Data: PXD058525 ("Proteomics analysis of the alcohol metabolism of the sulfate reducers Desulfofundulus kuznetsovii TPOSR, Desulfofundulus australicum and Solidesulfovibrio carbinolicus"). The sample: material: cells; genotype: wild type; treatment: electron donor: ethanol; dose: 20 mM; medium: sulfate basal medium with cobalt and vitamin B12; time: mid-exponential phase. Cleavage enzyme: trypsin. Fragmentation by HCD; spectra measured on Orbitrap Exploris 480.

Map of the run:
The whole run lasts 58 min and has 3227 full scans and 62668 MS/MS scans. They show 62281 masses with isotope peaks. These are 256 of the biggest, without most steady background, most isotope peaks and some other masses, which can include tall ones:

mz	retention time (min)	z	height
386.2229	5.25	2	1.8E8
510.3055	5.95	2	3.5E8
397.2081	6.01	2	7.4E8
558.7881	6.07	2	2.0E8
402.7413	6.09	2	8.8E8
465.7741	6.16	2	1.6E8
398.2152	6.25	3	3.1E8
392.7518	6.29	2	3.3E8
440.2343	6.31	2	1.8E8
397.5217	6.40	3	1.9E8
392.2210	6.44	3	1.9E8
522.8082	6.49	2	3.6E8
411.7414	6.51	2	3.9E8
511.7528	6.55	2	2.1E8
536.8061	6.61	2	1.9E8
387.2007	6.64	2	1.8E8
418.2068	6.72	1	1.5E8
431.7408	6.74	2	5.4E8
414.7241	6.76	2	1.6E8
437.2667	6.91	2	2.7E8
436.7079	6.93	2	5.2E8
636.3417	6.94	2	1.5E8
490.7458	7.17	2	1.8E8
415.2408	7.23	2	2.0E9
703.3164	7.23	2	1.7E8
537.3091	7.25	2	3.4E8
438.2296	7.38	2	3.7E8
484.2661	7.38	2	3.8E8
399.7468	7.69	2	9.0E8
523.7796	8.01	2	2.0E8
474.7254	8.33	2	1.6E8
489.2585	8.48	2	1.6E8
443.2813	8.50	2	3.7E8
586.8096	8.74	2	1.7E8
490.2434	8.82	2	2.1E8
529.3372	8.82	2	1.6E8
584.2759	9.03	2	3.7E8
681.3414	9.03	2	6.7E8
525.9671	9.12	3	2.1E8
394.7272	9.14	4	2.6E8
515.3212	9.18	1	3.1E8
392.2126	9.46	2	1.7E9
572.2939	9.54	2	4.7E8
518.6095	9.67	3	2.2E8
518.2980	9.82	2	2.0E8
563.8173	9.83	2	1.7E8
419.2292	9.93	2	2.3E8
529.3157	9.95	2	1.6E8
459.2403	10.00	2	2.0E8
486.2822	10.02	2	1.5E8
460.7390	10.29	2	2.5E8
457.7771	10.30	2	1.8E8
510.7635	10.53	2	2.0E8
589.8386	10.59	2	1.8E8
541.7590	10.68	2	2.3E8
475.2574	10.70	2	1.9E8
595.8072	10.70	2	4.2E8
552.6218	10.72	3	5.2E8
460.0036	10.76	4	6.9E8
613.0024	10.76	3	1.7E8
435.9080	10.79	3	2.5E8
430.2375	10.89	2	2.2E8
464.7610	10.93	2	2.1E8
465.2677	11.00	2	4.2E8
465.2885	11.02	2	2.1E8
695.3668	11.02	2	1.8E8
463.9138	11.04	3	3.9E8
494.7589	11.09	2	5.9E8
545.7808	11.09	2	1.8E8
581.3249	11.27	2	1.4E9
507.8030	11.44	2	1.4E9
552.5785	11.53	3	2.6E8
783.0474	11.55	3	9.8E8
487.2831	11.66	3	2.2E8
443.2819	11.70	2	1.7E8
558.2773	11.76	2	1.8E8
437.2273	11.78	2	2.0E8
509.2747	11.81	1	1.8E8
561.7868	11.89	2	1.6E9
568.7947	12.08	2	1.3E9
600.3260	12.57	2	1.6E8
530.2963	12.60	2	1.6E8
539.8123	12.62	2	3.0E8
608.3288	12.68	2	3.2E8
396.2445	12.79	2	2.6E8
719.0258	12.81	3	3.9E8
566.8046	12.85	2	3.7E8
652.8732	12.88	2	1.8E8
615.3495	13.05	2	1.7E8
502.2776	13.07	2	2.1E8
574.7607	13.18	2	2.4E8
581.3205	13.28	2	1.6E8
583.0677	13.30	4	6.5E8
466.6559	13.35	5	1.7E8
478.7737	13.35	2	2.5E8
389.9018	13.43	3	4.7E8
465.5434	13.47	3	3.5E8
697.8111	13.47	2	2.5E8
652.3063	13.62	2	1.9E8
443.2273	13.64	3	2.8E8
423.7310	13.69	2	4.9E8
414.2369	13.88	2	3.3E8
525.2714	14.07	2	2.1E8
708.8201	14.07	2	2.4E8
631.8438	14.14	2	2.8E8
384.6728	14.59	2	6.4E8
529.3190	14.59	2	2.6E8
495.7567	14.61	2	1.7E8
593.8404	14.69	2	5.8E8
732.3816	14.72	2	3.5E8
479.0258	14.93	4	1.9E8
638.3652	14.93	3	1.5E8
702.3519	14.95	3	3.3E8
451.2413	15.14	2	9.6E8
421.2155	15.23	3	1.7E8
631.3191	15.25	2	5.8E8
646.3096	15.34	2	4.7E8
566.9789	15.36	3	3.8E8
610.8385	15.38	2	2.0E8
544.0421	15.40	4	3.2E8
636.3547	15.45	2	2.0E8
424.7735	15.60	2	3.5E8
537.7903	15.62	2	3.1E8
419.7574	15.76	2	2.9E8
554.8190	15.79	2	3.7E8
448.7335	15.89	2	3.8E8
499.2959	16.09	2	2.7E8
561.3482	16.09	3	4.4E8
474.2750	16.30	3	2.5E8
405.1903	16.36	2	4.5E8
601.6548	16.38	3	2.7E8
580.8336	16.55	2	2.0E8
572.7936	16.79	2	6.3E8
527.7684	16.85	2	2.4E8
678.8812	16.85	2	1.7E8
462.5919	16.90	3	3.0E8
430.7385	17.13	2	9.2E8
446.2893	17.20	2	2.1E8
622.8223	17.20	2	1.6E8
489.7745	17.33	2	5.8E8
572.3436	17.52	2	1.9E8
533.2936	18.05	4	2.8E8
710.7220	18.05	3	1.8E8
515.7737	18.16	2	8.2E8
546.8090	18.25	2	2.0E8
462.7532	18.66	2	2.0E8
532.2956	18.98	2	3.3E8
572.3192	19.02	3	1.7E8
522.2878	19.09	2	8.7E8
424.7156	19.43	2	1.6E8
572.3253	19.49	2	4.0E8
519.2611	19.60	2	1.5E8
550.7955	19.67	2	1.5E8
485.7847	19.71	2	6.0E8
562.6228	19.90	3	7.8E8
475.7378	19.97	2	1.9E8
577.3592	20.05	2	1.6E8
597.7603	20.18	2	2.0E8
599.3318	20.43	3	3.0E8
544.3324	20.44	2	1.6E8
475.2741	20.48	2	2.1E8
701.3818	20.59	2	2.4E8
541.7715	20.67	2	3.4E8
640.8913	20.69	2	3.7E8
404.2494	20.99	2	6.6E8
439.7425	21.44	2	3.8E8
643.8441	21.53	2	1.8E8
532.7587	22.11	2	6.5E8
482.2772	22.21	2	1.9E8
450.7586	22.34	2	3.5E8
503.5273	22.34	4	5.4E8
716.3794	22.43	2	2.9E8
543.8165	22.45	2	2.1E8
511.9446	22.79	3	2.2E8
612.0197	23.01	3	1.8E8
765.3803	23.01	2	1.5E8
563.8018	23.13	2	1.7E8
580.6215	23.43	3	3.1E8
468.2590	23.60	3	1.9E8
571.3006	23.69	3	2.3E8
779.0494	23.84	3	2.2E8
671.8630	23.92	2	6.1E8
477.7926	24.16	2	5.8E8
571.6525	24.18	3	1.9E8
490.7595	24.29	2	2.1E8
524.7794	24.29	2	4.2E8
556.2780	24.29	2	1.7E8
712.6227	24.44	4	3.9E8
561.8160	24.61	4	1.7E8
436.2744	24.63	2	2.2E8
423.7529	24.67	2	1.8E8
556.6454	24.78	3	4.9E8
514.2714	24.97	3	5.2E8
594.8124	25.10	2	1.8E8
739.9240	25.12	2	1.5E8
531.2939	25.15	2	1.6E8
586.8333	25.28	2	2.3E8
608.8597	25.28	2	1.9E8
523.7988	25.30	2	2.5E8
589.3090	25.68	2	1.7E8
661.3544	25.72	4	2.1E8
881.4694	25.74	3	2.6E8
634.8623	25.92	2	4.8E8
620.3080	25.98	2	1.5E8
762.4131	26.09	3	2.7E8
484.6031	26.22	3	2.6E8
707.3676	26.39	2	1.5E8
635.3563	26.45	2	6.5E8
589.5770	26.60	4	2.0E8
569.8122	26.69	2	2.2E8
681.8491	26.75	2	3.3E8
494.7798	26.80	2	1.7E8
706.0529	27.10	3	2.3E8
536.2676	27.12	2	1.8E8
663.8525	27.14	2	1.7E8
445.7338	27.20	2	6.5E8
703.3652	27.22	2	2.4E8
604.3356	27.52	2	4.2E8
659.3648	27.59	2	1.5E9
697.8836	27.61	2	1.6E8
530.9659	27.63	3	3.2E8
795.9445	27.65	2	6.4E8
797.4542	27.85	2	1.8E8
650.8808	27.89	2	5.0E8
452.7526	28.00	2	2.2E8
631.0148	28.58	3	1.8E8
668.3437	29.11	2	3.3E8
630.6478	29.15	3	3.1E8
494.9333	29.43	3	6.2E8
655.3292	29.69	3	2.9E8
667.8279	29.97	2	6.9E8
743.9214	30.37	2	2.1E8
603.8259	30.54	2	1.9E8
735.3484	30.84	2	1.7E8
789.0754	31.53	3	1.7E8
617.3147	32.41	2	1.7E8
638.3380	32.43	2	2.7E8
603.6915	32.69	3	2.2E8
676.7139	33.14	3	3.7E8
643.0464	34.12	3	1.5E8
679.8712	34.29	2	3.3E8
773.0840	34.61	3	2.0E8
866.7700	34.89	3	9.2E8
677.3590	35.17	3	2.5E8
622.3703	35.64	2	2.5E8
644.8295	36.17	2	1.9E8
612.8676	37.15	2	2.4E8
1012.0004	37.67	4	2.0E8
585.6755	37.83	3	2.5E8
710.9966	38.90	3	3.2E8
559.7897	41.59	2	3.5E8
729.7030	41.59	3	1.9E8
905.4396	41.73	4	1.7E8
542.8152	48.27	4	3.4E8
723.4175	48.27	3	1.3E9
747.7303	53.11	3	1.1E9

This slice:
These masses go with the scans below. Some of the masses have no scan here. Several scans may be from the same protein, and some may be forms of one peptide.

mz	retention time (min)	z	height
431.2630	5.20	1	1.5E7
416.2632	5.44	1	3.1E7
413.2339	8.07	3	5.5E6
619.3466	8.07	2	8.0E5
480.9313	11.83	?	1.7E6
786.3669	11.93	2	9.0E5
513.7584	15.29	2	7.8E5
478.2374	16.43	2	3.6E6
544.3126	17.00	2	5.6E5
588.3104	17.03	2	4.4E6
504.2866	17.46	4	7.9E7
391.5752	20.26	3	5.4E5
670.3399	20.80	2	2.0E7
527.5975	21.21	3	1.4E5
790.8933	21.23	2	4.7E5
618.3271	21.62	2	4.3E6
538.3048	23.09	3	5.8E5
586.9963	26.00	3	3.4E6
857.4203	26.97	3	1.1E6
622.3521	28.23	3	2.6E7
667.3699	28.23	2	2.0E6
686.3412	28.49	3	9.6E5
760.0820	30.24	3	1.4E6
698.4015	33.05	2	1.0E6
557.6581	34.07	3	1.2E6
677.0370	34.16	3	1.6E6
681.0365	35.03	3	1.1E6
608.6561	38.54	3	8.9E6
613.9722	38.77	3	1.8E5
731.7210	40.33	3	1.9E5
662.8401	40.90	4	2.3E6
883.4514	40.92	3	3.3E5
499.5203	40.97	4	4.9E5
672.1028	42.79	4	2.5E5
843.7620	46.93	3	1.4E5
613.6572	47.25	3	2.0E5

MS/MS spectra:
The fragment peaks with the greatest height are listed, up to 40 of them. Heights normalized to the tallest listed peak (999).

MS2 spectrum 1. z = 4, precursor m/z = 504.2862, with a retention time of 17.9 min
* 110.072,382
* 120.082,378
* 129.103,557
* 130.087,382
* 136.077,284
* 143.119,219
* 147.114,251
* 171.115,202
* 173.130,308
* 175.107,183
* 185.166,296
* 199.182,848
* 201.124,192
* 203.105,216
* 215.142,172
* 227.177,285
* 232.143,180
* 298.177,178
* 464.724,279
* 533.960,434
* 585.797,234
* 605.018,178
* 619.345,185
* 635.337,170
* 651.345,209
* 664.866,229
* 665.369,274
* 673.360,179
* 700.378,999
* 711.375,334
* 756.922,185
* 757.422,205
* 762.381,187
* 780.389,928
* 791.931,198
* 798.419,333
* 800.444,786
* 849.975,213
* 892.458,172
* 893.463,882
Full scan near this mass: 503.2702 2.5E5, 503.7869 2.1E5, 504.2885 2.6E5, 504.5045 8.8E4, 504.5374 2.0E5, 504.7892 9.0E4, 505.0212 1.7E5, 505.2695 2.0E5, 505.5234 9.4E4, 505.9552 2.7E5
Best match: TTIVSIAHRPSLAAFHHR (0.90)
Source protein: ABC transporter ATP-binding protein (C3Y92_14590, A0A4P6HNY4, Solidesulfovibrio carbinolicus)
Matched peaks:
110.072	imm. H
120.082	imm. F
175.107	a2
203.105	b2
298.177	b3-H2O
533.960	y14³⁺
664.866	y11²⁺
665.369	y11²⁺ 13C
700.378	y12²⁺
756.922	y13²⁺
757.422	y13²⁺ 13C
791.931	y14-NH3²⁺
800.444	y14²⁺
849.975	y15²⁺

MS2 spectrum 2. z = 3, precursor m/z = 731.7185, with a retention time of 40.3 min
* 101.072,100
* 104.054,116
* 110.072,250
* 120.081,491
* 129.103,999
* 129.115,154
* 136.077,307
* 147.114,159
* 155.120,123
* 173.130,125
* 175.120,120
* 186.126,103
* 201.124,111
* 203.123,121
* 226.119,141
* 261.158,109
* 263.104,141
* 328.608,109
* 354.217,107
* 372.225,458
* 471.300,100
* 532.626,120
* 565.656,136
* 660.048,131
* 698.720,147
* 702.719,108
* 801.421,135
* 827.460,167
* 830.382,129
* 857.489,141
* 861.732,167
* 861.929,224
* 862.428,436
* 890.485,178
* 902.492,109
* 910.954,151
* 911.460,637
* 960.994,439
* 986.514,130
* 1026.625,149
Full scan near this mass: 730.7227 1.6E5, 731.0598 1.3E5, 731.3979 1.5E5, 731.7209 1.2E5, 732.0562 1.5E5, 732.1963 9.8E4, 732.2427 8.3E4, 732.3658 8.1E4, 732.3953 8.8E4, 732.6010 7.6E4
Best match: SGKVVFEELRDLLGEEMNK (0.90)
Source protein: Uncharacterized protein (C3Y92_19740, A0A4P6I5J0, Solidesulfovibrio carbinolicus)
Matched peaks:
104.054	imm. M
120.081	imm. F
129.103	y1-H2O
129.115	imm. R
147.114	y1
261.158	y2
354.217	b4-H2O
372.225	b4
471.300	b5
861.929	y14²⁺
862.428	y14²⁺ 13C
911.460	y15²⁺
960.994	y16²⁺

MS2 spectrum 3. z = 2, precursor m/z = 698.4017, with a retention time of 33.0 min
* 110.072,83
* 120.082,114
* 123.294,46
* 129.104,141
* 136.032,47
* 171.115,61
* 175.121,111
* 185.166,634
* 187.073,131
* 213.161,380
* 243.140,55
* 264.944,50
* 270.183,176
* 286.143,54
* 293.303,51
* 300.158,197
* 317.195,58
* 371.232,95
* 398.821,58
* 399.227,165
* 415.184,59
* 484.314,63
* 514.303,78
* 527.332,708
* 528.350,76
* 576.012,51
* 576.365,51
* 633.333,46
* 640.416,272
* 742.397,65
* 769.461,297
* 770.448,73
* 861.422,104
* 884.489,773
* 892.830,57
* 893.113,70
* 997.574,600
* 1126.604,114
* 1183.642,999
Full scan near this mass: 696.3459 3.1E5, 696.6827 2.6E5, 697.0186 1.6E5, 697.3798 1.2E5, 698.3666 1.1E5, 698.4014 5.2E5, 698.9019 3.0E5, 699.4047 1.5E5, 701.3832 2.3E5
Best match: VLGELDELPLAAR (0.99)
Source protein: Isoprenyl transferase (uppS, A0A4P6HHX7, Solidesulfovibrio carbinolicus)
Matched peaks:
171.115	int. LG
175.121	y1
185.166	a2
187.073	int. GE
213.161	b2
270.183	b3
300.158	int. LGE
317.195	y3
371.232	a4
399.227	b4
415.184	int. GELD
527.332	y5
640.416	y6
769.461	y7
884.489	y8
997.574	y9
1183.642	y11

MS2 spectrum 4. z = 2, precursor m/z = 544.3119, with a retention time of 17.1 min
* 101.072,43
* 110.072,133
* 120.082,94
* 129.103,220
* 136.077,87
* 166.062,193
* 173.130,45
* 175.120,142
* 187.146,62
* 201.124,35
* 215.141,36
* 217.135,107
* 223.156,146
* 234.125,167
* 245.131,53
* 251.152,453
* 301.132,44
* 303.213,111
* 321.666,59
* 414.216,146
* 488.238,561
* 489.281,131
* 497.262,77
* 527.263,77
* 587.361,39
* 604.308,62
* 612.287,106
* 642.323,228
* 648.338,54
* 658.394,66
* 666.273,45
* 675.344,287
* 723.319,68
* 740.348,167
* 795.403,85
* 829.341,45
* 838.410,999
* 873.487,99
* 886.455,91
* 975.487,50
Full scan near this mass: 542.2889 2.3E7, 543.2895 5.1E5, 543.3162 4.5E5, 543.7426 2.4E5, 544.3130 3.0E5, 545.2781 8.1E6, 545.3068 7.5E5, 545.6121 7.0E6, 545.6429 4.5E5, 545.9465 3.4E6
Best match: LTSQAEAVLR (0.90)
Source protein: Serine--tRNA ligase (serS, A0A4V0YRA5, Solidesulfovibrio carbinolicus)
Matched peaks:
101.072	imm. Q
175.120	y1
187.146	a2
215.141	b2
587.361	y5
658.394	y6
873.487	y8
Further peaks fit a co-eluting peptide: AGLKYDFVQDNHAR, 3+, precursor 545.28. Ions: y4 497.262, y5 612.287, b6 648.338, y6 740.348

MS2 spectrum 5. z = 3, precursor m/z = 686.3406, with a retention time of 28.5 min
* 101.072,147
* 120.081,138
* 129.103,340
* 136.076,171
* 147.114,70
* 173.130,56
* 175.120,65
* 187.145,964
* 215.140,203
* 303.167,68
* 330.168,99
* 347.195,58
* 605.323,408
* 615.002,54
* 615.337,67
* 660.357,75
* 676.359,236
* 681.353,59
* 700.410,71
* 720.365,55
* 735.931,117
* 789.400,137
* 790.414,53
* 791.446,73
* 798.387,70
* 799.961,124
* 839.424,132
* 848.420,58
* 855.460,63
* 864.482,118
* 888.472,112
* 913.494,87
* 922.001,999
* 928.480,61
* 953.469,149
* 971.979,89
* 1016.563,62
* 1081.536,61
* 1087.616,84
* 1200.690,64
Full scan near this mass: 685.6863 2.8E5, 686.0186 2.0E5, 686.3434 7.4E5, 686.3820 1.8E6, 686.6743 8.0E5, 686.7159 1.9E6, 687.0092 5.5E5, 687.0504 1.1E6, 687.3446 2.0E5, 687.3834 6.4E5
Best match: LKEDAYQQQNYAPWFR (0.99)
Source protein: Uncharacterized protein (C3Y92_19740, A0A4P6I5J0, Solidesulfovibrio carbinolicus)
Matched peaks:
101.072	imm. Q
120.081	imm. F
136.076	imm. Y
175.120	y1
303.167	y4²⁺
330.168	y5-NH3²⁺
605.323	y4
676.359	y5
720.365	b6
839.424	y6
848.420	b7
953.469	y7
1081.536	y8
Further peaks fit a co-eluting peptide: TIDEQAAKLAKVEAELAEK, 3+, precursor 686.38. Ions: y1 147.114, b2 215.140, y3 347.195, y6 660.357, y7 789.400, y8 888.472, y9 1016.563, y11 1200.690

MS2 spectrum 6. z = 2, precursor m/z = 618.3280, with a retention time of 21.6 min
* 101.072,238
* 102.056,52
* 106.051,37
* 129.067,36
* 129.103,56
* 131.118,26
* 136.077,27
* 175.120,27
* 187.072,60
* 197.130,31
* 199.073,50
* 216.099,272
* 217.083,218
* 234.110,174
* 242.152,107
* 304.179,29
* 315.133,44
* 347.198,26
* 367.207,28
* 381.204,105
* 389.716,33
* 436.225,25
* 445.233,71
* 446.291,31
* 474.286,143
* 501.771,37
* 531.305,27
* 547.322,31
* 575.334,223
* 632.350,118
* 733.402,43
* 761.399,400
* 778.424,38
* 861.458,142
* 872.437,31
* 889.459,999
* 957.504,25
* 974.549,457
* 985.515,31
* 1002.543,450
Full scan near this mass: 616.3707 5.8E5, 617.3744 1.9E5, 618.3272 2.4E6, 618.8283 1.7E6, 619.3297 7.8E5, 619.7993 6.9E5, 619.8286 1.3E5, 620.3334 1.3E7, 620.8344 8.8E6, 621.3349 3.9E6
Best match: RFGLTGEQIQS (0.99)
Source protein: Isoprenyl transferase (uppS, A0A4P6HHX7, Solidesulfovibrio carbinolicus)
Matched peaks:
101.072	imm. Q
102.056	imm. E
106.051	y1
187.072	int. GE
216.099	y2-H2O
217.083	y2-NH3
234.110	y2
242.152	int. QI
304.179	b2
315.133	int. GEQ
347.198	y3
381.204	b7²⁺
436.225	b8-H2O²⁺
445.233	b8²⁺
446.291	a4
474.286	b4
501.771	b9²⁺
575.334	b5
632.350	b6
733.402	a7
761.399	b7
861.458	a8
872.437	b8-NH3
889.459	b8
974.549	a9
985.515	b9-NH3
1002.543	b9

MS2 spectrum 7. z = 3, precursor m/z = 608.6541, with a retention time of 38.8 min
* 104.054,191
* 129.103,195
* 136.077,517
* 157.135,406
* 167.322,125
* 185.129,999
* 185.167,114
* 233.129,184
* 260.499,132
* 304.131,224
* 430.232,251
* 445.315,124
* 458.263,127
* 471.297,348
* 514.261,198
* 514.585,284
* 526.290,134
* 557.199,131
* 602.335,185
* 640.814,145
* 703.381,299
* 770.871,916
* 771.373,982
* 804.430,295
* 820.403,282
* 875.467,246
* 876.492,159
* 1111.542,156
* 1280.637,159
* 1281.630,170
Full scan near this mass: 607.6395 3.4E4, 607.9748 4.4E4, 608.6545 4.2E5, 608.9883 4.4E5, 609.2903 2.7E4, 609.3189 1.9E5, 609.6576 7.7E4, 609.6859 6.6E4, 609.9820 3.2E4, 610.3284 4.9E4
Best match: ALVPYMGGLEVLEPEGK and a sodium ion in place of a proton (+21.982 Da), position not fixed by the fragments (0.35); something unlisted (0.65)
Source protein: Serine--tRNA ligase (serS, A0A4V0YRA5, Solidesulfovibrio carbinolicus), if the peptide is right
Matched peaks:
104.054	imm. M
129.103	y1-H2O
136.077	imm. Y
157.135	a2
185.129	b2
430.232	y4
640.814	y12²⁺
770.871	y14²⁺
771.373	y14²⁺ 13C
820.403	y15²⁺
1280.637	y12
1281.630	y12 13C

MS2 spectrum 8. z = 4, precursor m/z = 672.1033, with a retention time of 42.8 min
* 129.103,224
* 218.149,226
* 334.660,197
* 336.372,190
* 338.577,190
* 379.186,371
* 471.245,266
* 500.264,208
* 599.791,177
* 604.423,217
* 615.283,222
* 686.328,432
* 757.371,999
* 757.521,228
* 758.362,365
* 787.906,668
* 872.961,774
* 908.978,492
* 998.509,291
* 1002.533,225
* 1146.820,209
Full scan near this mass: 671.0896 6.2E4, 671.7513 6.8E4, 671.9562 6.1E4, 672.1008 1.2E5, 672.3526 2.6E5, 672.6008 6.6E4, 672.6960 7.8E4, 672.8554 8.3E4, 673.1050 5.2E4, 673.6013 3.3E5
Best match: RAGGDASAALAGLGALSDEIKALDEDAK (0.90)
Source protein: Serine--tRNA ligase (serS, A0A4V0YRA5, Solidesulfovibrio carbinolicus)
Matched peaks:
129.103	y1-H2O
218.149	y2
334.660	b8-H2O²⁺
379.186	b9²⁺
471.245	b11²⁺
615.283	b7
686.328	b8
757.371	b9
787.906	y15²⁺
872.961	y17²⁺
998.509	b12
1002.533	y9

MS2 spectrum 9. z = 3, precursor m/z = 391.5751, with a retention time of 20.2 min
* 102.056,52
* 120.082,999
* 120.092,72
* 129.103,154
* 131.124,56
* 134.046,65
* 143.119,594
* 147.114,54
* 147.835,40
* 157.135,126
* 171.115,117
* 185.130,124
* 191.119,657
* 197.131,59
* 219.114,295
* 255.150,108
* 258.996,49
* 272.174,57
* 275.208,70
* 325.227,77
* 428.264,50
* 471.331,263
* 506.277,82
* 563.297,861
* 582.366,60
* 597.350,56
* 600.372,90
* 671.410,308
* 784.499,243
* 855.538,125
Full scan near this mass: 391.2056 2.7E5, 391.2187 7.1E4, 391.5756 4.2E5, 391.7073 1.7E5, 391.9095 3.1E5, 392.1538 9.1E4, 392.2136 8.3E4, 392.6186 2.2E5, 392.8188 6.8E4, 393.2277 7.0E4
Best match: AVFALAEPVKK (0.99)
Source protein: B12-binding domain-containing radical SAM protein (C3Y92_18870, A0A4P6HUL6, Solidesulfovibrio carbinolicus)
Matched peaks:
102.056	imm. E
120.082	imm. F
129.103	y1-H2O
143.119	a2
147.114	y1
157.135	int. AL-CO
171.115	b2
185.130	int. AL
191.119	int. FA-CO
197.131	int. PV
219.114	int. FA
275.208	y2
325.227	int. PVK
428.264	y8²⁺
471.331	y4
582.366	y5-H2O
600.372	y5
671.410	y6
784.499	y7
855.538	y8

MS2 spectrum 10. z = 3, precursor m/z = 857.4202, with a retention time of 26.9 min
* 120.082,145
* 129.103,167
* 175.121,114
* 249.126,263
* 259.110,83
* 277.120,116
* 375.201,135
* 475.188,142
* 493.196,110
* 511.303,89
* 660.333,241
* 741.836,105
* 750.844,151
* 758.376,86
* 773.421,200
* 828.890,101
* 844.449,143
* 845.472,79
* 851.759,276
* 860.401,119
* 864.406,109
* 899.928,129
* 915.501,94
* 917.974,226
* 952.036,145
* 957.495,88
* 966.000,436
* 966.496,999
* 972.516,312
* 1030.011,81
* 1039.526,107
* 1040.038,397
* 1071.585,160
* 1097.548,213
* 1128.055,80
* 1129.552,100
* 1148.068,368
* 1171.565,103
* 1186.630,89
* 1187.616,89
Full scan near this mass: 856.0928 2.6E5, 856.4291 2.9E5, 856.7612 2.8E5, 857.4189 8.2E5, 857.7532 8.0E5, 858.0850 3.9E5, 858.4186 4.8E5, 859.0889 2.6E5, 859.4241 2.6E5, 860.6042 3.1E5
Best match: EFTDFPPREHQDVGAALGLDAER (0.99)
Source protein: Serine--tRNA ligase (serS, A0A4V0YRA5, Solidesulfovibrio carbinolicus)
Matched peaks:
120.082	imm. F
175.121	y1
249.126	a2
259.110	b2-H2O
277.120	b2
375.201	y3
475.188	b4-H2O
493.196	b4
660.333	y6
773.421	y7
844.449	y8
915.501	y9
957.495	y18-NH3²⁺
966.000	y18²⁺
966.496	y18²⁺ 13C
972.516	y10
1039.526	y19²⁺
1071.585	y11
1186.630	y12

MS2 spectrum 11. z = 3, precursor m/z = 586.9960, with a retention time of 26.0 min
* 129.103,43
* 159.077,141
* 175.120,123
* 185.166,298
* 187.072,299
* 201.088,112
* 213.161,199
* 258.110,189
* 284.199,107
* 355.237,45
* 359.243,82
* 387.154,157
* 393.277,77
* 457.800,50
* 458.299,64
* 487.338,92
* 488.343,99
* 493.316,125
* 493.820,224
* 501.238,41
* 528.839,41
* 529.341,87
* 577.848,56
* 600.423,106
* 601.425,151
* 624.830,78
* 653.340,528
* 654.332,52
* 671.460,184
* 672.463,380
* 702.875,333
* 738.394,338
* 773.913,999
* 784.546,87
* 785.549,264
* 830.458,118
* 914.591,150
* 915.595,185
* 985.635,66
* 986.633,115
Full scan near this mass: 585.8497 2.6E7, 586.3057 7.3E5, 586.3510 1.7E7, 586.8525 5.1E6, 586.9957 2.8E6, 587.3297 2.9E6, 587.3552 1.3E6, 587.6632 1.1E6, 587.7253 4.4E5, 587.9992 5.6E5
Best match: VLAAVGSGQEAINAFRR (0.90)
Source protein: Response regulator (C3Y92_19335, A0A4P6HQ71, Solidesulfovibrio carbinolicus)
Matched peaks:
175.120	y1
185.166	a2
201.088	int. EA
213.161	b2
284.199	b3
355.237	b4
493.316	b6-H2O
624.830	y11²⁺
653.340	y12²⁺
702.875	y13²⁺
738.394	y14²⁺
773.913	y15²⁺
830.458	y16²⁺
Further peaks fit a co-eluting peptide: DAAELALKAIR, 2+, precursor 585.85. Ions: b2 187.072, b3 258.110, y3 359.243, b4 387.154, y4 487.338, y5 600.423, y6 671.460, y7 784.546

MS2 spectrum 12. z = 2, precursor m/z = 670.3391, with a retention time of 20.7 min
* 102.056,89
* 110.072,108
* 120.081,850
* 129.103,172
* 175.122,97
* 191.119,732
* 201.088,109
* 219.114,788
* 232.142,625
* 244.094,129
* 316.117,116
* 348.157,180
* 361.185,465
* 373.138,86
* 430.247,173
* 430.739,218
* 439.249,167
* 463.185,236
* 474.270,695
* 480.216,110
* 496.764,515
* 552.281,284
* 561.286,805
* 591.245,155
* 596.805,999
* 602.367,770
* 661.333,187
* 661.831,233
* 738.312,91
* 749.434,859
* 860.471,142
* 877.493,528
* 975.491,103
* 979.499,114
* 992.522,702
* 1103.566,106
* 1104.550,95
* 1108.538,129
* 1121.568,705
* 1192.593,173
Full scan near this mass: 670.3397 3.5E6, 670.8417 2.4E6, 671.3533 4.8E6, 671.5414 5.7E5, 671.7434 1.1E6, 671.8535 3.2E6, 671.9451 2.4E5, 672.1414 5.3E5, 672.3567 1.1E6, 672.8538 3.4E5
Best match: FAEDQFKIEGR (0.99)
Source protein: Serine--tRNA ligase (serS, A0A4V0YRA5, Solidesulfovibrio carbinolicus)
Matched peaks:
102.056	imm. E
120.081	imm. F
175.122	y1
191.119	a2
201.088	int. AE
219.114	b2
232.142	y2
244.094	int. DQ
316.117	int. AED
348.157	b3
361.185	y3
373.138	int. EDQ
430.247	y7-H2O²⁺
430.739	y7-NH3²⁺
439.249	y7²⁺
463.185	b4
474.270	y4
496.764	y8²⁺
552.281	y9-H2O²⁺
561.286	y9²⁺
591.245	b5
596.805	y10²⁺
602.367	y5
661.333	prec-H2O²⁺
661.831	prec-NH3²⁺
738.312	b6
749.434	y6
860.471	y7-NH3
877.493	y7
975.491	y8-NH3
979.499	b8
992.522	y8
1108.538	b9
1121.568	y9
1192.593	y10

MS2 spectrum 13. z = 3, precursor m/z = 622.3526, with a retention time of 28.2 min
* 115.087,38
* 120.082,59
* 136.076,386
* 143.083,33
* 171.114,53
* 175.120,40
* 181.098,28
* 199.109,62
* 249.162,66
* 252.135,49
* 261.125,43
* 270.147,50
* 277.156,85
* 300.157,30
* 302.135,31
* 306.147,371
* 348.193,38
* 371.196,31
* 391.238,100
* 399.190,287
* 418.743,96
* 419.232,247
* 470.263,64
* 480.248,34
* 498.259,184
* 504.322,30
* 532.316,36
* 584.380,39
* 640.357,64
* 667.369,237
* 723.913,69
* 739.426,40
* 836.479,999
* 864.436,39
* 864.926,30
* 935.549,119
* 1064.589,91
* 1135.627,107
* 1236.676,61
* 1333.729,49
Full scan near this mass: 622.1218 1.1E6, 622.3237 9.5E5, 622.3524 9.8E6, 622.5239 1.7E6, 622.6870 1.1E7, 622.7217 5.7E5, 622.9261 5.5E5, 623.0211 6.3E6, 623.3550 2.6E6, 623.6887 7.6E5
Best match: AAYLIPTAEVPVTNLHR (0.99)
Source protein: Serine--tRNA ligase (serS, A0A4V0YRA5, Solidesulfovibrio carbinolicus)
Matched peaks:
115.087	a2
136.076	imm. Y
143.083	b2
171.114	int. PT-CO
175.120	y1
181.098	int. PT-H2O
199.109	int. PT
249.162	int. YL-CO
252.135	int. PTA-H2O
270.147	int. PTA
277.156	int. YL
300.157	int. AEV
302.135	int. TAE
306.147	b3
348.193	int. AYL
391.238	a4
399.190	int. PTAE
418.743	y7²⁺
419.232	b4
498.259	int. PTAEV
504.322	a5
532.316	b5
640.357	y5
667.369	y12²⁺
723.913	y13²⁺
739.426	y6
836.479	y7
935.549	y8
1064.589	y9
1135.627	y10
1236.676	y11
1333.729	y12

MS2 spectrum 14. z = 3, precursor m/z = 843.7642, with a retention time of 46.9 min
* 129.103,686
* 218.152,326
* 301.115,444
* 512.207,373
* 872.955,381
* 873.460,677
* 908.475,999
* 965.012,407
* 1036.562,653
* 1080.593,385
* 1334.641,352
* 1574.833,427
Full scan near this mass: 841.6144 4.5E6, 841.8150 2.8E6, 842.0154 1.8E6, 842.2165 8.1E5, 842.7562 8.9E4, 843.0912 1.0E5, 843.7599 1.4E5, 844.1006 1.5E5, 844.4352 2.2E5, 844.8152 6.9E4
Best match: AGGDASAALAGLGALSDEIKALDEDAK (0.60); something unlisted (0.40)
Source protein: Serine--tRNA ligase (serS, A0A4V0YRA5, Solidesulfovibrio carbinolicus), if the peptide is right
Matched peaks:
129.103	y1-H2O
218.152	y2
301.115	b4
512.207	b7-H2O
872.955	y17²⁺
873.460	y17²⁺ 13C
908.475	y18²⁺
965.012	y19²⁺

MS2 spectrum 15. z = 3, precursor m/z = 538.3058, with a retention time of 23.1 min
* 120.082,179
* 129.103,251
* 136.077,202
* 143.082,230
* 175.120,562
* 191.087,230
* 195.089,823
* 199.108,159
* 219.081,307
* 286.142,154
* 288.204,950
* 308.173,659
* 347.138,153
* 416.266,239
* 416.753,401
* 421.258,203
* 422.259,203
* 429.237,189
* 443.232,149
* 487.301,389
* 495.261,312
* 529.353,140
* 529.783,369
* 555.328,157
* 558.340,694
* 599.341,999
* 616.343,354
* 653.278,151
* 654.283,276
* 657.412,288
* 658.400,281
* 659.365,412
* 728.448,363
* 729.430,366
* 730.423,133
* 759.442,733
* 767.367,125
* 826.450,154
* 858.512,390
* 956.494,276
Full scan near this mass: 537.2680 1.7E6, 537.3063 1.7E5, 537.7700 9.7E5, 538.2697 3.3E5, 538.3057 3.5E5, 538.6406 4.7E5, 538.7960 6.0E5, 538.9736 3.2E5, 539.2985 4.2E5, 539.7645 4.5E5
Best match: FLRQNPEAVAAGLAR (0.99)
Source protein: Serine--tRNA ligase (serS, A0A4V0YRA5, Solidesulfovibrio carbinolicus)
Matched peaks:
120.082	imm. F
175.120	y1
416.266	y4
429.237	y9²⁺
443.232	b7²⁺
487.301	y5
558.340	y6
657.412	y7
659.365	b5
728.448	y8
956.494	b8

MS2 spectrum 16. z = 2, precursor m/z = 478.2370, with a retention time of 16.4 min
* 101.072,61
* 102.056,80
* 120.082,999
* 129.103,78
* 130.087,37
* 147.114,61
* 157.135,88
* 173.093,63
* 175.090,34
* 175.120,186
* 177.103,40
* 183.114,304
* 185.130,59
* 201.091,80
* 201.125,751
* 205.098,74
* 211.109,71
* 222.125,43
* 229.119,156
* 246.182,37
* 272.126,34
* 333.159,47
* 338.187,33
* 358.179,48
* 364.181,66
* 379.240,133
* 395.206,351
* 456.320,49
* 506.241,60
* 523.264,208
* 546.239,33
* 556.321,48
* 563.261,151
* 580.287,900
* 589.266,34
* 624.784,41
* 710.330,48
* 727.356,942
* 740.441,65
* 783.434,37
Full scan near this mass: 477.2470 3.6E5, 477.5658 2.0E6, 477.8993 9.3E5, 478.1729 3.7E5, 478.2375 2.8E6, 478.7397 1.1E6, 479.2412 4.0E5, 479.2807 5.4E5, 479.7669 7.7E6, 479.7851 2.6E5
Best match: EVFGQGYR (0.99)
Source protein: Uncharacterized protein (C3Y92_19740, A0A4P6I5J0, Solidesulfovibrio carbinolicus)
Matched peaks:
101.072	imm. Q
102.056	a1
120.082	imm. F
175.120	y1
177.103	int. FG-CO
201.125	a2
205.098	int. FG
211.109	b2-H2O
229.119	b2
333.159	int. FGQ
338.187	y2
358.179	b3-H2O
364.181	y6²⁺
395.206	y3
506.241	y4-NH3
523.264	y4
563.261	y5-NH3
580.287	y5
710.330	y6-NH3
727.356	y6

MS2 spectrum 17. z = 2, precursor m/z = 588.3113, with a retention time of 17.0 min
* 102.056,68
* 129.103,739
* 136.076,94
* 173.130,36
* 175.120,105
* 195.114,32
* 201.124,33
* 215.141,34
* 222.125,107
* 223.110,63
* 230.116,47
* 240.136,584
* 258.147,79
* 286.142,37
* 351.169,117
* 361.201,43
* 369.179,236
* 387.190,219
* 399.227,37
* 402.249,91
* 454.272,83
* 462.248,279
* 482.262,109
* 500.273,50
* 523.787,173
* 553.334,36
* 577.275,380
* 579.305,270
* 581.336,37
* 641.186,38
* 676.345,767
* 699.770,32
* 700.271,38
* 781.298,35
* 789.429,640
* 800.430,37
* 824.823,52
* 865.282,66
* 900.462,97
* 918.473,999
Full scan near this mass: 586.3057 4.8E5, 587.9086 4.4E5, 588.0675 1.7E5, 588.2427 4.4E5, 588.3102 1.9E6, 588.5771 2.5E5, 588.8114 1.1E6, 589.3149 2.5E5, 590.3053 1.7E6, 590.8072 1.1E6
Best match: EKEIVDTWR (0.99)
Source protein: Uncharacterized protein (C3Y92_19740, A0A4P6I5J0, Solidesulfovibrio carbinolicus)
Matched peaks:
102.056	a1
175.120	y1
240.136	b2-H2O
258.147	b2
361.201	y2
369.179	b3-H2O
387.190	b3
462.248	y3
482.262	b4-H2O
500.273	b4
523.787	y8²⁺
577.275	y4
579.305	prec-H2O²⁺
581.336	b5-H2O
676.345	y5
789.429	y6
900.462	y7-H2O
918.473	y7

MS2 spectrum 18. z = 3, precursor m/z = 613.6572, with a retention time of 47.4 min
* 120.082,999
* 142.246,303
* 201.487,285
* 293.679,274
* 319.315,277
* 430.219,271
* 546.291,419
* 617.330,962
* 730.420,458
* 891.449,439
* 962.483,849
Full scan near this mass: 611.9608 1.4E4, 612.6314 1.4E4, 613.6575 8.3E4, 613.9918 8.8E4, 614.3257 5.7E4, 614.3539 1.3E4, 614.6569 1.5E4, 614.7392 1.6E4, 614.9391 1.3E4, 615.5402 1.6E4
Best match: RFPFDLDAFLALEER (0.90)
Source protein: Serine--tRNA ligase (serS, A0A4V0YRA5, Solidesulfovibrio carbinolicus)
Matched peaks:
120.082	imm. F
546.291	y4
617.330	y5
730.420	y6
891.449	b7
962.483	b8

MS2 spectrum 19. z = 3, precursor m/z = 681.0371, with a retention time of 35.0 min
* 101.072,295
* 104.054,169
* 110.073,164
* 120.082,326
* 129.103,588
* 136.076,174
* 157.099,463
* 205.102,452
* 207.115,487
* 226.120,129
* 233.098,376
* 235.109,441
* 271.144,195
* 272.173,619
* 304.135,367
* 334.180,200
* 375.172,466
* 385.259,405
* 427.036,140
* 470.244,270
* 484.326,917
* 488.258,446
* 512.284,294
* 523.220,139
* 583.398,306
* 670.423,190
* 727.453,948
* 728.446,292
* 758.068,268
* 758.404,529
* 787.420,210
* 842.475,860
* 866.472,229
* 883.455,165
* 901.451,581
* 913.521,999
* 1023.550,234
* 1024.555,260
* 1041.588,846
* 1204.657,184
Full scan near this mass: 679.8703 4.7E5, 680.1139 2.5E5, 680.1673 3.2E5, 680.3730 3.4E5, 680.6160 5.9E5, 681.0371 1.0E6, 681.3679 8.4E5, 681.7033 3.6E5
Best match: TMAAILENGVQADGSVVLPR (0.99)
Source protein: Serine--tRNA ligase (serS, A0A4V0YRA5, Solidesulfovibrio carbinolicus)
Matched peaks:
101.072	imm. Q
104.054	imm. M
129.103	int. GV-CO
157.099	int. GV
205.102	a2
233.098	b2
271.144	int. NGV
272.173	y2
304.135	b3
375.172	b4
385.259	y3
470.244	b5-H2O
484.326	y4
488.258	b5
512.284	y10-H2O²⁺
583.398	y5
670.423	y6
727.453	y7
842.475	y8
901.451	b9
913.521	y9
1024.555	y10-NH3
1041.588	y10

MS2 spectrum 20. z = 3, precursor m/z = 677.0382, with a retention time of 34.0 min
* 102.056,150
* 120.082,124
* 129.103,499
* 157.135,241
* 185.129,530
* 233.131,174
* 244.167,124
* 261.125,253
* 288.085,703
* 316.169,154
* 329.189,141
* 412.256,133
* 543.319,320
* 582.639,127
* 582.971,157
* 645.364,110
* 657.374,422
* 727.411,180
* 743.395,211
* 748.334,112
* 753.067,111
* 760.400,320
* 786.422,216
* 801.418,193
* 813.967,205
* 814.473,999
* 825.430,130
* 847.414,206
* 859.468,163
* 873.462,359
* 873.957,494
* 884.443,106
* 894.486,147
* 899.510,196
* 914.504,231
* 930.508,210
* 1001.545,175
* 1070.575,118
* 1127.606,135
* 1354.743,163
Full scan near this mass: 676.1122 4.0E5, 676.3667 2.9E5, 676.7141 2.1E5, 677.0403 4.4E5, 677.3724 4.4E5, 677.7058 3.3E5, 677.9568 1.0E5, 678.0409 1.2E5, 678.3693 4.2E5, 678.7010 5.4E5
Best match: ALVPYMGGLEVLEPEGKRA (0.90)
Source protein: Serine--tRNA ligase (serS, A0A4V0YRA5, Solidesulfovibrio carbinolicus)
Matched peaks:
102.056	imm. E
157.135	a2
185.129	b2
329.189	y6²⁺
582.639	y16³⁺
582.971	y16³⁺ 13C
657.374	y6
743.395	y14²⁺
786.422	y7
873.462	y16²⁺
873.957	y16²⁺ 13C
899.510	y8
1127.606	y10
1354.743	y13
Further peaks fit a co-eluting peptide: KIGFEPELLAAVDEVNKR, 3+, precursor 676.72. Ions: y6 760.400, b7 801.418, y7 859.468, b8 914.504, y8 930.508, y9 1001.545

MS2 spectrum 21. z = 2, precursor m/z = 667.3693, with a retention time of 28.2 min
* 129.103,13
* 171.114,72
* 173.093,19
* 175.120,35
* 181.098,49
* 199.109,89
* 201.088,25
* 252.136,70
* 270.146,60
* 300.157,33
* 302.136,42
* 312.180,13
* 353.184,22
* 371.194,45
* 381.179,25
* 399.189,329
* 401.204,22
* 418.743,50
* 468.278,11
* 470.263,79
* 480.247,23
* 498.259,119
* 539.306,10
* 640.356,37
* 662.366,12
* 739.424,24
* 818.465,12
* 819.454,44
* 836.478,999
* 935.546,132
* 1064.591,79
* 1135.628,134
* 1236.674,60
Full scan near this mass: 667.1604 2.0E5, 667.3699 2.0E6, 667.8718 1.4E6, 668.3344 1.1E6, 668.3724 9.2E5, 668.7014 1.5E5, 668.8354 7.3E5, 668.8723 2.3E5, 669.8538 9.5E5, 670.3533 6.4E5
Against scan 13, this peptide measures about 531.31 Da lighter. The two peak together, so the shorter may have broken off the longer in the ion source. The peaks in common include scan 13's y5, y6, y7, y7²⁺, y8, y9, y10 and y11.
Best match: PTAEVPVTNLHR (0.99)
Source protein: Serine--tRNA ligase (serS, A0A4V0YRA5, Solidesulfovibrio carbinolicus)
Matched peaks:
171.114	a2
173.093	int. TA
175.120	y1
181.098	b2-H2O
199.109	b2
201.088	int. AE
252.136	b3-H2O
270.146	b3
300.157	int. AEV
302.136	int. TAE
312.180	y2
371.194	a4
381.179	b4-H2O
399.189	b4
401.204	int. TAEV
418.743	y7²⁺
468.278	y8²⁺
470.263	a5
480.247	b5-H2O
498.259	b5
539.306	y4
640.356	y5
662.366	int. PVTNLH
739.424	y6
818.465	y7-H2O
819.454	y7-NH3
836.478	y7
935.546	y8
1064.591	y9
1135.628	y10
1236.674	y11

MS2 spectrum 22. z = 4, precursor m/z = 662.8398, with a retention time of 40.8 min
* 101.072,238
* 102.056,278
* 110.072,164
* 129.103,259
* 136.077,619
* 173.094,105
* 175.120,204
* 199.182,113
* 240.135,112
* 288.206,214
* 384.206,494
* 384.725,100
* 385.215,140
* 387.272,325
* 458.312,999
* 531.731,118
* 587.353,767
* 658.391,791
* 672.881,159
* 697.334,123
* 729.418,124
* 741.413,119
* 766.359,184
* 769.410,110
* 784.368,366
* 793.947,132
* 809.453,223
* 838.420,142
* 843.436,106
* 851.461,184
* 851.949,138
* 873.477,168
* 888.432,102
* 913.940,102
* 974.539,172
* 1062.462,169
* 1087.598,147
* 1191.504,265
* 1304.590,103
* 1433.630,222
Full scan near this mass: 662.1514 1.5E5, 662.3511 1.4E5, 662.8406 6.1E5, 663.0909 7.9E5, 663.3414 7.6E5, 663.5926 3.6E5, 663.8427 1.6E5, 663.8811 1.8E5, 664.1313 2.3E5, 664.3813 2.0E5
Compared with scan 4, the neutral mass is about 1560.72 Da heavier. Recurring here: scan 4's y1, y5, y6 and y8.
Best match: FVHPDTSYDELEKLTSQAEAVLR (0.99)
Source protein: Serine--tRNA ligase (serS, A0A4V0YRA5, Solidesulfovibrio carbinolicus)
Matched peaks:
101.072	imm. Q
102.056	imm. E
110.072	imm. H
136.077	imm. Y
175.120	y1
288.206	y2
384.206	b3
384.725	y7-H2O²⁺
385.215	y7-NH3²⁺
387.272	y3
458.312	y4
531.731	b9²⁺
587.353	y5
658.391	y6
672.881	y12²⁺
697.334	b6
729.418	y13²⁺
766.359	b7-H2O
784.368	b7
793.947	y14²⁺
851.461	y15²⁺
873.477	y8
888.432	b15²⁺
974.539	y9
1062.462	b9
1191.504	b10
1304.590	b11
1433.630	b12

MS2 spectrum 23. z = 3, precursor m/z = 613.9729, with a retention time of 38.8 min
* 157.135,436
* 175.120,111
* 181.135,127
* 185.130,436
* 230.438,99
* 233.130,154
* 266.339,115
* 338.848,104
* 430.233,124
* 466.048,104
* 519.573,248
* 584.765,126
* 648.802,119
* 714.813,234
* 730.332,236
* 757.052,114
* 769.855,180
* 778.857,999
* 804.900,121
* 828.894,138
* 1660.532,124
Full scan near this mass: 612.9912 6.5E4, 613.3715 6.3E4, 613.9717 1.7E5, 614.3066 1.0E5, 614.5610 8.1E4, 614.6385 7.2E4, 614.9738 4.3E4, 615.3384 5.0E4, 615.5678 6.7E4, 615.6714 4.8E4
Best match: ALVPYMGGLEVLEPEGK and a calcium ion in place of two protons (+37.947 Da), position not fixed by the fragments (0.40); something unlisted (0.60)
Source protein: Serine--tRNA ligase (serS, A0A4V0YRA5, Solidesulfovibrio carbinolicus), if the peptide is right
Matched peaks:
157.135	a2
185.130	b2
430.233	y4
519.573	y14³⁺
648.802	y12²⁺
730.332	y13²⁺
769.855	y14-H2O²⁺
778.857	y14²⁺

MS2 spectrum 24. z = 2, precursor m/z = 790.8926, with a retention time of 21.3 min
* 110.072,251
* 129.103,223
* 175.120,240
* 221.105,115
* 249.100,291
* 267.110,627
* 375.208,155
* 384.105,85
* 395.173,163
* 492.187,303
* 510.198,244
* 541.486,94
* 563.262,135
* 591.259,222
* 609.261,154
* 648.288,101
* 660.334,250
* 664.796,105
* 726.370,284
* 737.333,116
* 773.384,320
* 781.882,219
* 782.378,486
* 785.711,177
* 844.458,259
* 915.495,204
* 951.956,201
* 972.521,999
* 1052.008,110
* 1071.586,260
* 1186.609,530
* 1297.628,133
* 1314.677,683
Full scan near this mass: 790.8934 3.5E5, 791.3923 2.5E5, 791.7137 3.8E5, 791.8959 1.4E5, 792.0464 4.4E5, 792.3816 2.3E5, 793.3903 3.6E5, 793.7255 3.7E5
Against scan 10, the neutral mass is about 989.47 Da lighter. The peaks in common include that scan's y1, y6, y8, y9, y10, y11 and y12.
Best match: EHQDVGAALGLDAER (0.99)
Source protein: Serine--tRNA ligase (serS, A0A4V0YRA5, Solidesulfovibrio carbinolicus)
Matched peaks:
110.072	imm. H
175.120	y1
249.100	b2-H2O
267.110	b2
395.173	b3
492.187	b4-H2O
510.198	b4
591.259	b5-H2O
609.261	b5
660.334	y6
726.370	y14²⁺
737.333	b7
781.882	prec-H2O²⁺
782.378	prec-NH3²⁺
844.458	y8
915.495	y9
972.521	y10
1071.586	y11
1186.609	y12
1314.677	y13

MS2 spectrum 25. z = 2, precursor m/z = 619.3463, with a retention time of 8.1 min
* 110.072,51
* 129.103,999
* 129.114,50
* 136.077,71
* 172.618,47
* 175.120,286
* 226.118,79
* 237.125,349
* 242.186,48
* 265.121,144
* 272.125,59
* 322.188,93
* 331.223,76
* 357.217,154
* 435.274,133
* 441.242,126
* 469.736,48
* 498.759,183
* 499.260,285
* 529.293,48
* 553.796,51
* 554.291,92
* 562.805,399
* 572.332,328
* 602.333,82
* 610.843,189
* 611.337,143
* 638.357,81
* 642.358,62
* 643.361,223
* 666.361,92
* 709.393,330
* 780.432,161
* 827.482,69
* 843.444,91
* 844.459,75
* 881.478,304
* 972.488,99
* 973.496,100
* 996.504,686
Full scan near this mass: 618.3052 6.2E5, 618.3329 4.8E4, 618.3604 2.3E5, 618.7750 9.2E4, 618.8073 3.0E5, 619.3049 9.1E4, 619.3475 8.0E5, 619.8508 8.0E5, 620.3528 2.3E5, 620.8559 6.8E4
Best match: LKDTAHHLFR (0.99)
Source protein: Uncharacterized protein (C3Y92_19740, A0A4P6I5J0, Solidesulfovibrio carbinolicus)
Matched peaks:
110.072	imm. H
129.114	imm. R
175.120	y1
242.186	b2
322.188	y2
357.217	b3
435.274	y3
441.242	y7²⁺
498.759	y8²⁺
553.796	y9-H2O²⁺
554.291	y9-NH3²⁺
562.805	y9²⁺
572.332	y4
666.361	b6
709.393	y5
780.432	y6
881.478	y7
996.504	y8

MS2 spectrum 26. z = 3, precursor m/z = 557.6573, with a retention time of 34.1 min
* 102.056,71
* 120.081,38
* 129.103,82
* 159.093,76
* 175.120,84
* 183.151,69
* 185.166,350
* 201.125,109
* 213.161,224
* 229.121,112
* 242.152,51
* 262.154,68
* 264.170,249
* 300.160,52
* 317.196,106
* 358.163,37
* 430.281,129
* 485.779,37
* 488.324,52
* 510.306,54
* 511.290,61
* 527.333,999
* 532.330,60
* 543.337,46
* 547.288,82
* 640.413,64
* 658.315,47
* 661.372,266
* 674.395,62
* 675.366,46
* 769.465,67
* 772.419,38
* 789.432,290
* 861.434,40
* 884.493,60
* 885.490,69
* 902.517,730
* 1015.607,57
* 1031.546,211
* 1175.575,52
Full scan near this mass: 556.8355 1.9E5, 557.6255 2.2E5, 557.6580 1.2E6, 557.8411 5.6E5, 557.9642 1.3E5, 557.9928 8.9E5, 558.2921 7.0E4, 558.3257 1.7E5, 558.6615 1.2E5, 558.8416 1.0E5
Against scan 3, this peptide measures about 275.16 Da heavier. The peaks in common include that scan's y1, y3, y5, y6, y7 and y8. Shifted by that mass: scan 3's b2 to 488.324 (b4 here), b4 to 674.395 (b6 here).
Best match: FKVLGELDELPLAAR (0.99)
Source protein: Isoprenyl transferase (uppS, A0A4P6HHX7, Solidesulfovibrio carbinolicus)
Matched peaks:
102.056	imm. E
120.081	imm. F
175.120	y1
185.166	int. VL-CO
201.125	int. LD-CO
213.161	int. VL
229.121	int. LD
264.170	y5²⁺
300.160	int. LGE
317.196	y3
358.163	int. ELD
430.281	y4
488.324	b4
510.306	y5-NH3
527.333	y5
640.413	y6
674.395	b6
769.465	y7
884.493	y8
885.490	b8-NH3
902.517	b8
1031.546	b9

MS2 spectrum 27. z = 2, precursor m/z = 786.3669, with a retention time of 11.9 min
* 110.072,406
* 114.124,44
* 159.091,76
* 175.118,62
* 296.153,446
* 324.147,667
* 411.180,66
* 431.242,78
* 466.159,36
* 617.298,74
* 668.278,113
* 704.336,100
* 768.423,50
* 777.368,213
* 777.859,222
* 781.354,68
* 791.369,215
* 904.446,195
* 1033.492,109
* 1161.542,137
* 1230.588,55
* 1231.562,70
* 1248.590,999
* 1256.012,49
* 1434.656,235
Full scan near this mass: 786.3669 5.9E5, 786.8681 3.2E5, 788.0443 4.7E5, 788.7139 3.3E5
Best match: HWSQELSSGEQQR (0.99)
Source protein: ABC transporter ATP-binding protein (C3Y92_14590, A0A4P6HNY4, Solidesulfovibrio carbinolicus)
Matched peaks:
110.072	imm. H
159.091	imm. W
175.118	y1
296.153	a2
324.147	b2
411.180	b3
431.242	y3
617.298	y5
668.278	b5
704.336	y6
777.368	prec-H2O²⁺
777.859	prec-NH3²⁺
781.354	b6
791.369	y7
904.446	y8
1033.492	y9
1161.542	y10
1230.588	y11-H2O
1231.562	y11-NH3
1248.590	y11
1434.656	y12

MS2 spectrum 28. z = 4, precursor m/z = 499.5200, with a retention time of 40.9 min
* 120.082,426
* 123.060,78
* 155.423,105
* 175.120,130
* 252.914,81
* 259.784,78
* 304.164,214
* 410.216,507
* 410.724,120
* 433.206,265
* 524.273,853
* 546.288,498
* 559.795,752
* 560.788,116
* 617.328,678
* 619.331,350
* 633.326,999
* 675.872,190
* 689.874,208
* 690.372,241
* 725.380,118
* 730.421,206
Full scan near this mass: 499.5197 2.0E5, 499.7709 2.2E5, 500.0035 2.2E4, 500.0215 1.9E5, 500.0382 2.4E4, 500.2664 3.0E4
Compared with scan 18, the neutral mass is about 156.10 Da heavier. Recurring here: that scan's y4, y5 and y6.
Best match: RRFPFDLDAFLALEER (0.99)
Source protein: Serine--tRNA ligase (serS, A0A4V0YRA5, Solidesulfovibrio carbinolicus)
Matched peaks:
120.082	imm. F
175.120	y1
304.164	y2
410.216	b6²⁺
433.206	y3
524.273	b8²⁺
546.288	y4
559.795	b9²⁺
617.328	y5
633.326	b10²⁺
689.874	b11²⁺
690.372	b11²⁺ 13C
725.380	b12²⁺
730.421	y6

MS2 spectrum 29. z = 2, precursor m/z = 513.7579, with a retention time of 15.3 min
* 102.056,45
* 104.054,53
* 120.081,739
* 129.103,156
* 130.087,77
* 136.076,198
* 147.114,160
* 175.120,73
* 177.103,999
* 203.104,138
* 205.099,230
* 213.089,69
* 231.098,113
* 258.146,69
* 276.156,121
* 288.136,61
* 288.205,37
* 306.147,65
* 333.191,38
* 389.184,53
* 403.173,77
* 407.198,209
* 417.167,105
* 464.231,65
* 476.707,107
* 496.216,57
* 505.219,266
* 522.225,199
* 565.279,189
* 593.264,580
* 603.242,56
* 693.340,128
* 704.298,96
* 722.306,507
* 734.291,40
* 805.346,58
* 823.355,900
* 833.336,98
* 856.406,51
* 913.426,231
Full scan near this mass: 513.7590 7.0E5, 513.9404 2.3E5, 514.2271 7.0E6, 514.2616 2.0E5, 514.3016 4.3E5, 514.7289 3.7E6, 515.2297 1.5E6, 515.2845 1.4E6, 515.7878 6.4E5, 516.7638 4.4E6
Best match: IGYQTMTGR (0.90)
Source protein: B12-binding domain-containing radical SAM protein (C3Y92_18870, A0A4P6HUL6, Solidesulfovibrio carbinolicus)
Matched peaks:
104.054	imm. M
136.076	imm. Y
175.120	y1
333.191	y3
464.231	y4
565.279	y5
693.340	y6
856.406	y7
913.426	y8
Further peaks fit a co-eluting peptide: GFTEADMEK, 2+, precursor 514.23. Ions: y1 147.114, b2 205.099, y2 276.156, b3 306.147, y3 407.198, y4 522.225, y5 593.264, y6 722.306, y7 823.355

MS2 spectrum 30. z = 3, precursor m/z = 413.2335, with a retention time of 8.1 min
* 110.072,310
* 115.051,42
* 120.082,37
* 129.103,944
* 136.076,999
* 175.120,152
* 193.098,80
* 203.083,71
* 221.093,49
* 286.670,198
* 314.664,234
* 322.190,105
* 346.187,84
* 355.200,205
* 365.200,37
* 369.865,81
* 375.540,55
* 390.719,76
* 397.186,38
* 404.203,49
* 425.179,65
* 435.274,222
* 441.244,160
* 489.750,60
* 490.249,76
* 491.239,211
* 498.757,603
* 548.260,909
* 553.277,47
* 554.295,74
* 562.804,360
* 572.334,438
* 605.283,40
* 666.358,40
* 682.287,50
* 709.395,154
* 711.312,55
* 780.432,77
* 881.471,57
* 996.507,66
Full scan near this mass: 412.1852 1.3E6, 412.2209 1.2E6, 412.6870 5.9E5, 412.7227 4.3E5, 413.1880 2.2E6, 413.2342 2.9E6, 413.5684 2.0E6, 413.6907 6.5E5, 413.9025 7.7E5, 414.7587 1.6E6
The same neutral mass as scan 25, in a different charge state and at about the same time. Recurring here: scan 25's y4, y5, y6, y7, y7²⁺, y8, y8²⁺ and y9²⁺.
Best match: LKDTAHHLFR (0.99)
Source protein: Uncharacterized protein (C3Y92_19740, A0A4P6I5J0, Solidesulfovibrio carbinolicus)
Matched peaks:
110.072	imm. H
120.082	imm. F
175.120	y1
286.670	y4²⁺
322.190	y2
355.200	y5²⁺
375.540	y9³⁺
390.719	y6²⁺
425.179	int. DTAH
435.274	y3
441.244	y7²⁺
489.750	y8-H2O²⁺
490.249	y8-NH3²⁺
498.757	y8²⁺
554.295	y9-NH3²⁺
562.804	y9²⁺
572.334	y4
666.358	b6
709.395	y5
780.432	y6
881.471	y7
996.507	y8

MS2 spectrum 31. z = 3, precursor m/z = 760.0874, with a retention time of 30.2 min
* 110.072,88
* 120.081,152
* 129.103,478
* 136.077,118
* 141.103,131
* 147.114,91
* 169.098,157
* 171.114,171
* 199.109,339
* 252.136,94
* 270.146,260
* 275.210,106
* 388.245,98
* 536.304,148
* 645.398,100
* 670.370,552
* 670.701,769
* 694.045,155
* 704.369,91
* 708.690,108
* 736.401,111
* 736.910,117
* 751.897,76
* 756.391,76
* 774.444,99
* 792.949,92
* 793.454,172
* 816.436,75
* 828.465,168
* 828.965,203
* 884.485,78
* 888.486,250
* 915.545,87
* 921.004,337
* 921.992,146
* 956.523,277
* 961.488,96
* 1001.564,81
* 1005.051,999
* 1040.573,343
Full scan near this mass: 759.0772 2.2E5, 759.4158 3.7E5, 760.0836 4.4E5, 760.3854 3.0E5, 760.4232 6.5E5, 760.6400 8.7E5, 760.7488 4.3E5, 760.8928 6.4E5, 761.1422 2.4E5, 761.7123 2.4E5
Best match: TPAPAGQALALTDASLSLPDGRR (0.90)
Source protein: ABC transporter ATP-binding protein (C3Y92_14590, A0A4P6HNY4, Solidesulfovibrio carbinolicus)
Matched peaks:
141.103	int. PA-CO
169.098	int. PA
171.114	a2
199.109	b2
270.146	b3
388.245	y3
536.304	y10²⁺
670.370	y20³⁺
670.701	y20³⁺ 13C
694.045	y21³⁺
736.401	y14²⁺
792.949	y15²⁺
793.454	y15²⁺ 13C
828.465	y16²⁺
828.965	y16²⁺ 13C
921.004	y18²⁺
956.523	y19²⁺
1005.051	y20²⁺
1040.573	y21²⁺

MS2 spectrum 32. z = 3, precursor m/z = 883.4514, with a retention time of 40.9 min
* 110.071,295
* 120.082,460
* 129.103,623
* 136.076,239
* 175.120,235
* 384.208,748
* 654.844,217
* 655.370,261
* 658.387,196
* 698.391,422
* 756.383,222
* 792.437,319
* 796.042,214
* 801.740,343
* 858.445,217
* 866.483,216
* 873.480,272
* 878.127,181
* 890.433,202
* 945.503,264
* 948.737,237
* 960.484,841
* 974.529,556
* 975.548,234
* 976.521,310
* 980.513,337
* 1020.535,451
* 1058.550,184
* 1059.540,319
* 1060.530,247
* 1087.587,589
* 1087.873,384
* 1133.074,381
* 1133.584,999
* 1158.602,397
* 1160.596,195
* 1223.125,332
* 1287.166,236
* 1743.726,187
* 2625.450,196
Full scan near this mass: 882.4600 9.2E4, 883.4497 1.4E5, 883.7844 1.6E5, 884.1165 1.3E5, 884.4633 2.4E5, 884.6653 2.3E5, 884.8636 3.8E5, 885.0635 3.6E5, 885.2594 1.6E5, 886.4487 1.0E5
Same neutral mass as scan 22, in a different charge state and at about the same time. The peaks in common include that scan's b3, y1, y6, y8 and y9.
Best match: FVHPDTSYDELEKLTSQAEAVLR (0.90)
Source protein: Serine--tRNA ligase (serS, A0A4V0YRA5, Solidesulfovibrio carbinolicus)
Matched peaks:
110.071	imm. H
120.082	imm. F
136.076	imm. Y
175.120	y1
384.208	b3
658.387	y6
873.480	y8
974.529	y9
976.521	y17²⁺
1133.074	y20²⁺
1133.584	y20²⁺ 13C

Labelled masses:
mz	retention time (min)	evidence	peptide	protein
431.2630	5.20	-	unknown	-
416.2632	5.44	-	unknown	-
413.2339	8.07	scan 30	LKDTAHHLFR	Uncharacterized protein (A0A4P6I5J0)
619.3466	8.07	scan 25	LKDTAHHLFR	Uncharacterized protein (A0A4P6I5J0)
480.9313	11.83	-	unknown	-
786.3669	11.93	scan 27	HWSQELSSGEQQR	ABC transporter ATP-binding protein (A0A4P6HNY4)
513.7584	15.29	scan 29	IGYQTMTGR	B12-binding domain-containing radical SAM protein (A0A4P6HUL6)
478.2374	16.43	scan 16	EVFGQGYR	Uncharacterized protein (A0A4P6I5J0)
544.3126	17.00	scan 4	LTSQAEAVLR	serS
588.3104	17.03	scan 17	EKEIVDTWR	Uncharacterized protein (A0A4P6I5J0)
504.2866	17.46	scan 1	TTIVSIAHRPSLAAFHHR	ABC transporter ATP-binding protein (A0A4P6HNY4)
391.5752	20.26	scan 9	AVFALAEPVKK	B12-binding domain-containing radical SAM protein (A0A4P6HUL6)
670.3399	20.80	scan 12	FAEDQFKIEGR	serS
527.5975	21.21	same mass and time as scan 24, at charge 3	EHQDVGAALGLDAER	serS
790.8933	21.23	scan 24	EHQDVGAALGLDAER	serS
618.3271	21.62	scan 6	RFGLTGEQIQS	uppS
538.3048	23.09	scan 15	FLRQNPEAVAAGLAR	serS
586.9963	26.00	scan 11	VLAAVGSGQEAINAFRR	Response regulator (A0A4P6HQ71)
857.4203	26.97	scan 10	EFTDFPPREHQDVGAALGLDAER	serS
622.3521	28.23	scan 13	AAYLIPTAEVPVTNLHR	serS
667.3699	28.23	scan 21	PTAEVPVTNLHR	serS
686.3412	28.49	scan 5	LKEDAYQQQNYAPWFR	Uncharacterized protein (A0A4P6I5J0)
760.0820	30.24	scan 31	TPAPAGQALALTDASLSLPDGRR	ABC transporter ATP-binding protein (A0A4P6HNY4)
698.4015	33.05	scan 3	VLGELDELPLAAR	uppS
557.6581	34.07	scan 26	FKVLGELDELPLAAR	uppS
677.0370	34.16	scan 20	ALVPYMGGLEVLEPEGKRA	serS
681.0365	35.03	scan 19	TMAAILENGVQADGSVVLPR	serS
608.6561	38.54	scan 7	ALVPYMGGLEVLEPEGK with a sodium ion in place of a proton (+21.982 Da) (unlocalised) (only a guess)	serS, if the peptide is right
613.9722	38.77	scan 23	ALVPYMGGLEVLEPEGK with a calcium ion in place of two protons (+37.947 Da); the site is not settled (only a guess)	serS, if the peptide is right
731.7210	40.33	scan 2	SGKVVFEELRDLLGEEMNK	Uncharacterized protein (A0A4P6I5J0)
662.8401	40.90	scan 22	FVHPDTSYDELEKLTSQAEAVLR	serS
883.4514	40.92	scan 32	FVHPDTSYDELEKLTSQAEAVLR	serS
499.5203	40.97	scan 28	RRFPFDLDAFLALEER	serS
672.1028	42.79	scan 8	RAGGDASAALAGLGALSDEIKALDEDAK	serS
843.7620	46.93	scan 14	AGGDASAALAGLGALSDEIKALDEDAK (uncertain)	serS, if the peptide is right
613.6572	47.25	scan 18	RFPFDLDAFLALEER	serS

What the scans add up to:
- Scans 1, 27 and 31: 3 peptides of ABC transporter ATP-binding protein (C3Y92_14590, A0A4P6HNY4, Solidesulfovibrio carbinolicus). These scans cover residues 357-379, 483-495 and 537-554 of its 577 residues.
- Scans 2, 5, 16, 17, 25 and 30: 5 peptides of Uncharacterized protein (C3Y92_19740, A0A4P6I5J0, Solidesulfovibrio carbinolicus). These scans cover residues 38-56, 62-71, 97-112, 185-192 and 243-251 of its 256 residues.
- Scans 3, 6 and 26: 3 peptides of Isoprenyl transferase (uppS, A0A4P6HHX7, Solidesulfovibrio carbinolicus). These scans cover residues 91-105 and 222-232 of its 232 residues.
- Scans 4, 8, 10, 12, 13, 15, 18, 19, 20, 21, 22, 24, 28 and 32: 13 peptides of Serine--tRNA ligase (serS, A0A4V0YRA5, Solidesulfovibrio carbinolicus). These scans cover residues 6-36, 63-90, 131-153, 213-240, 288-310 and 391-429 of its 429 residues. Scans 7, 14 and 23 may belong here too.
- Scans 9 and 29: 2 peptides of B12-binding domain-containing radical SAM protein (C3Y92_18870, A0A4P6HUL6, Solidesulfovibrio carbinolicus). These scans cover residues 215-223 and 484-494 of its 510 residues.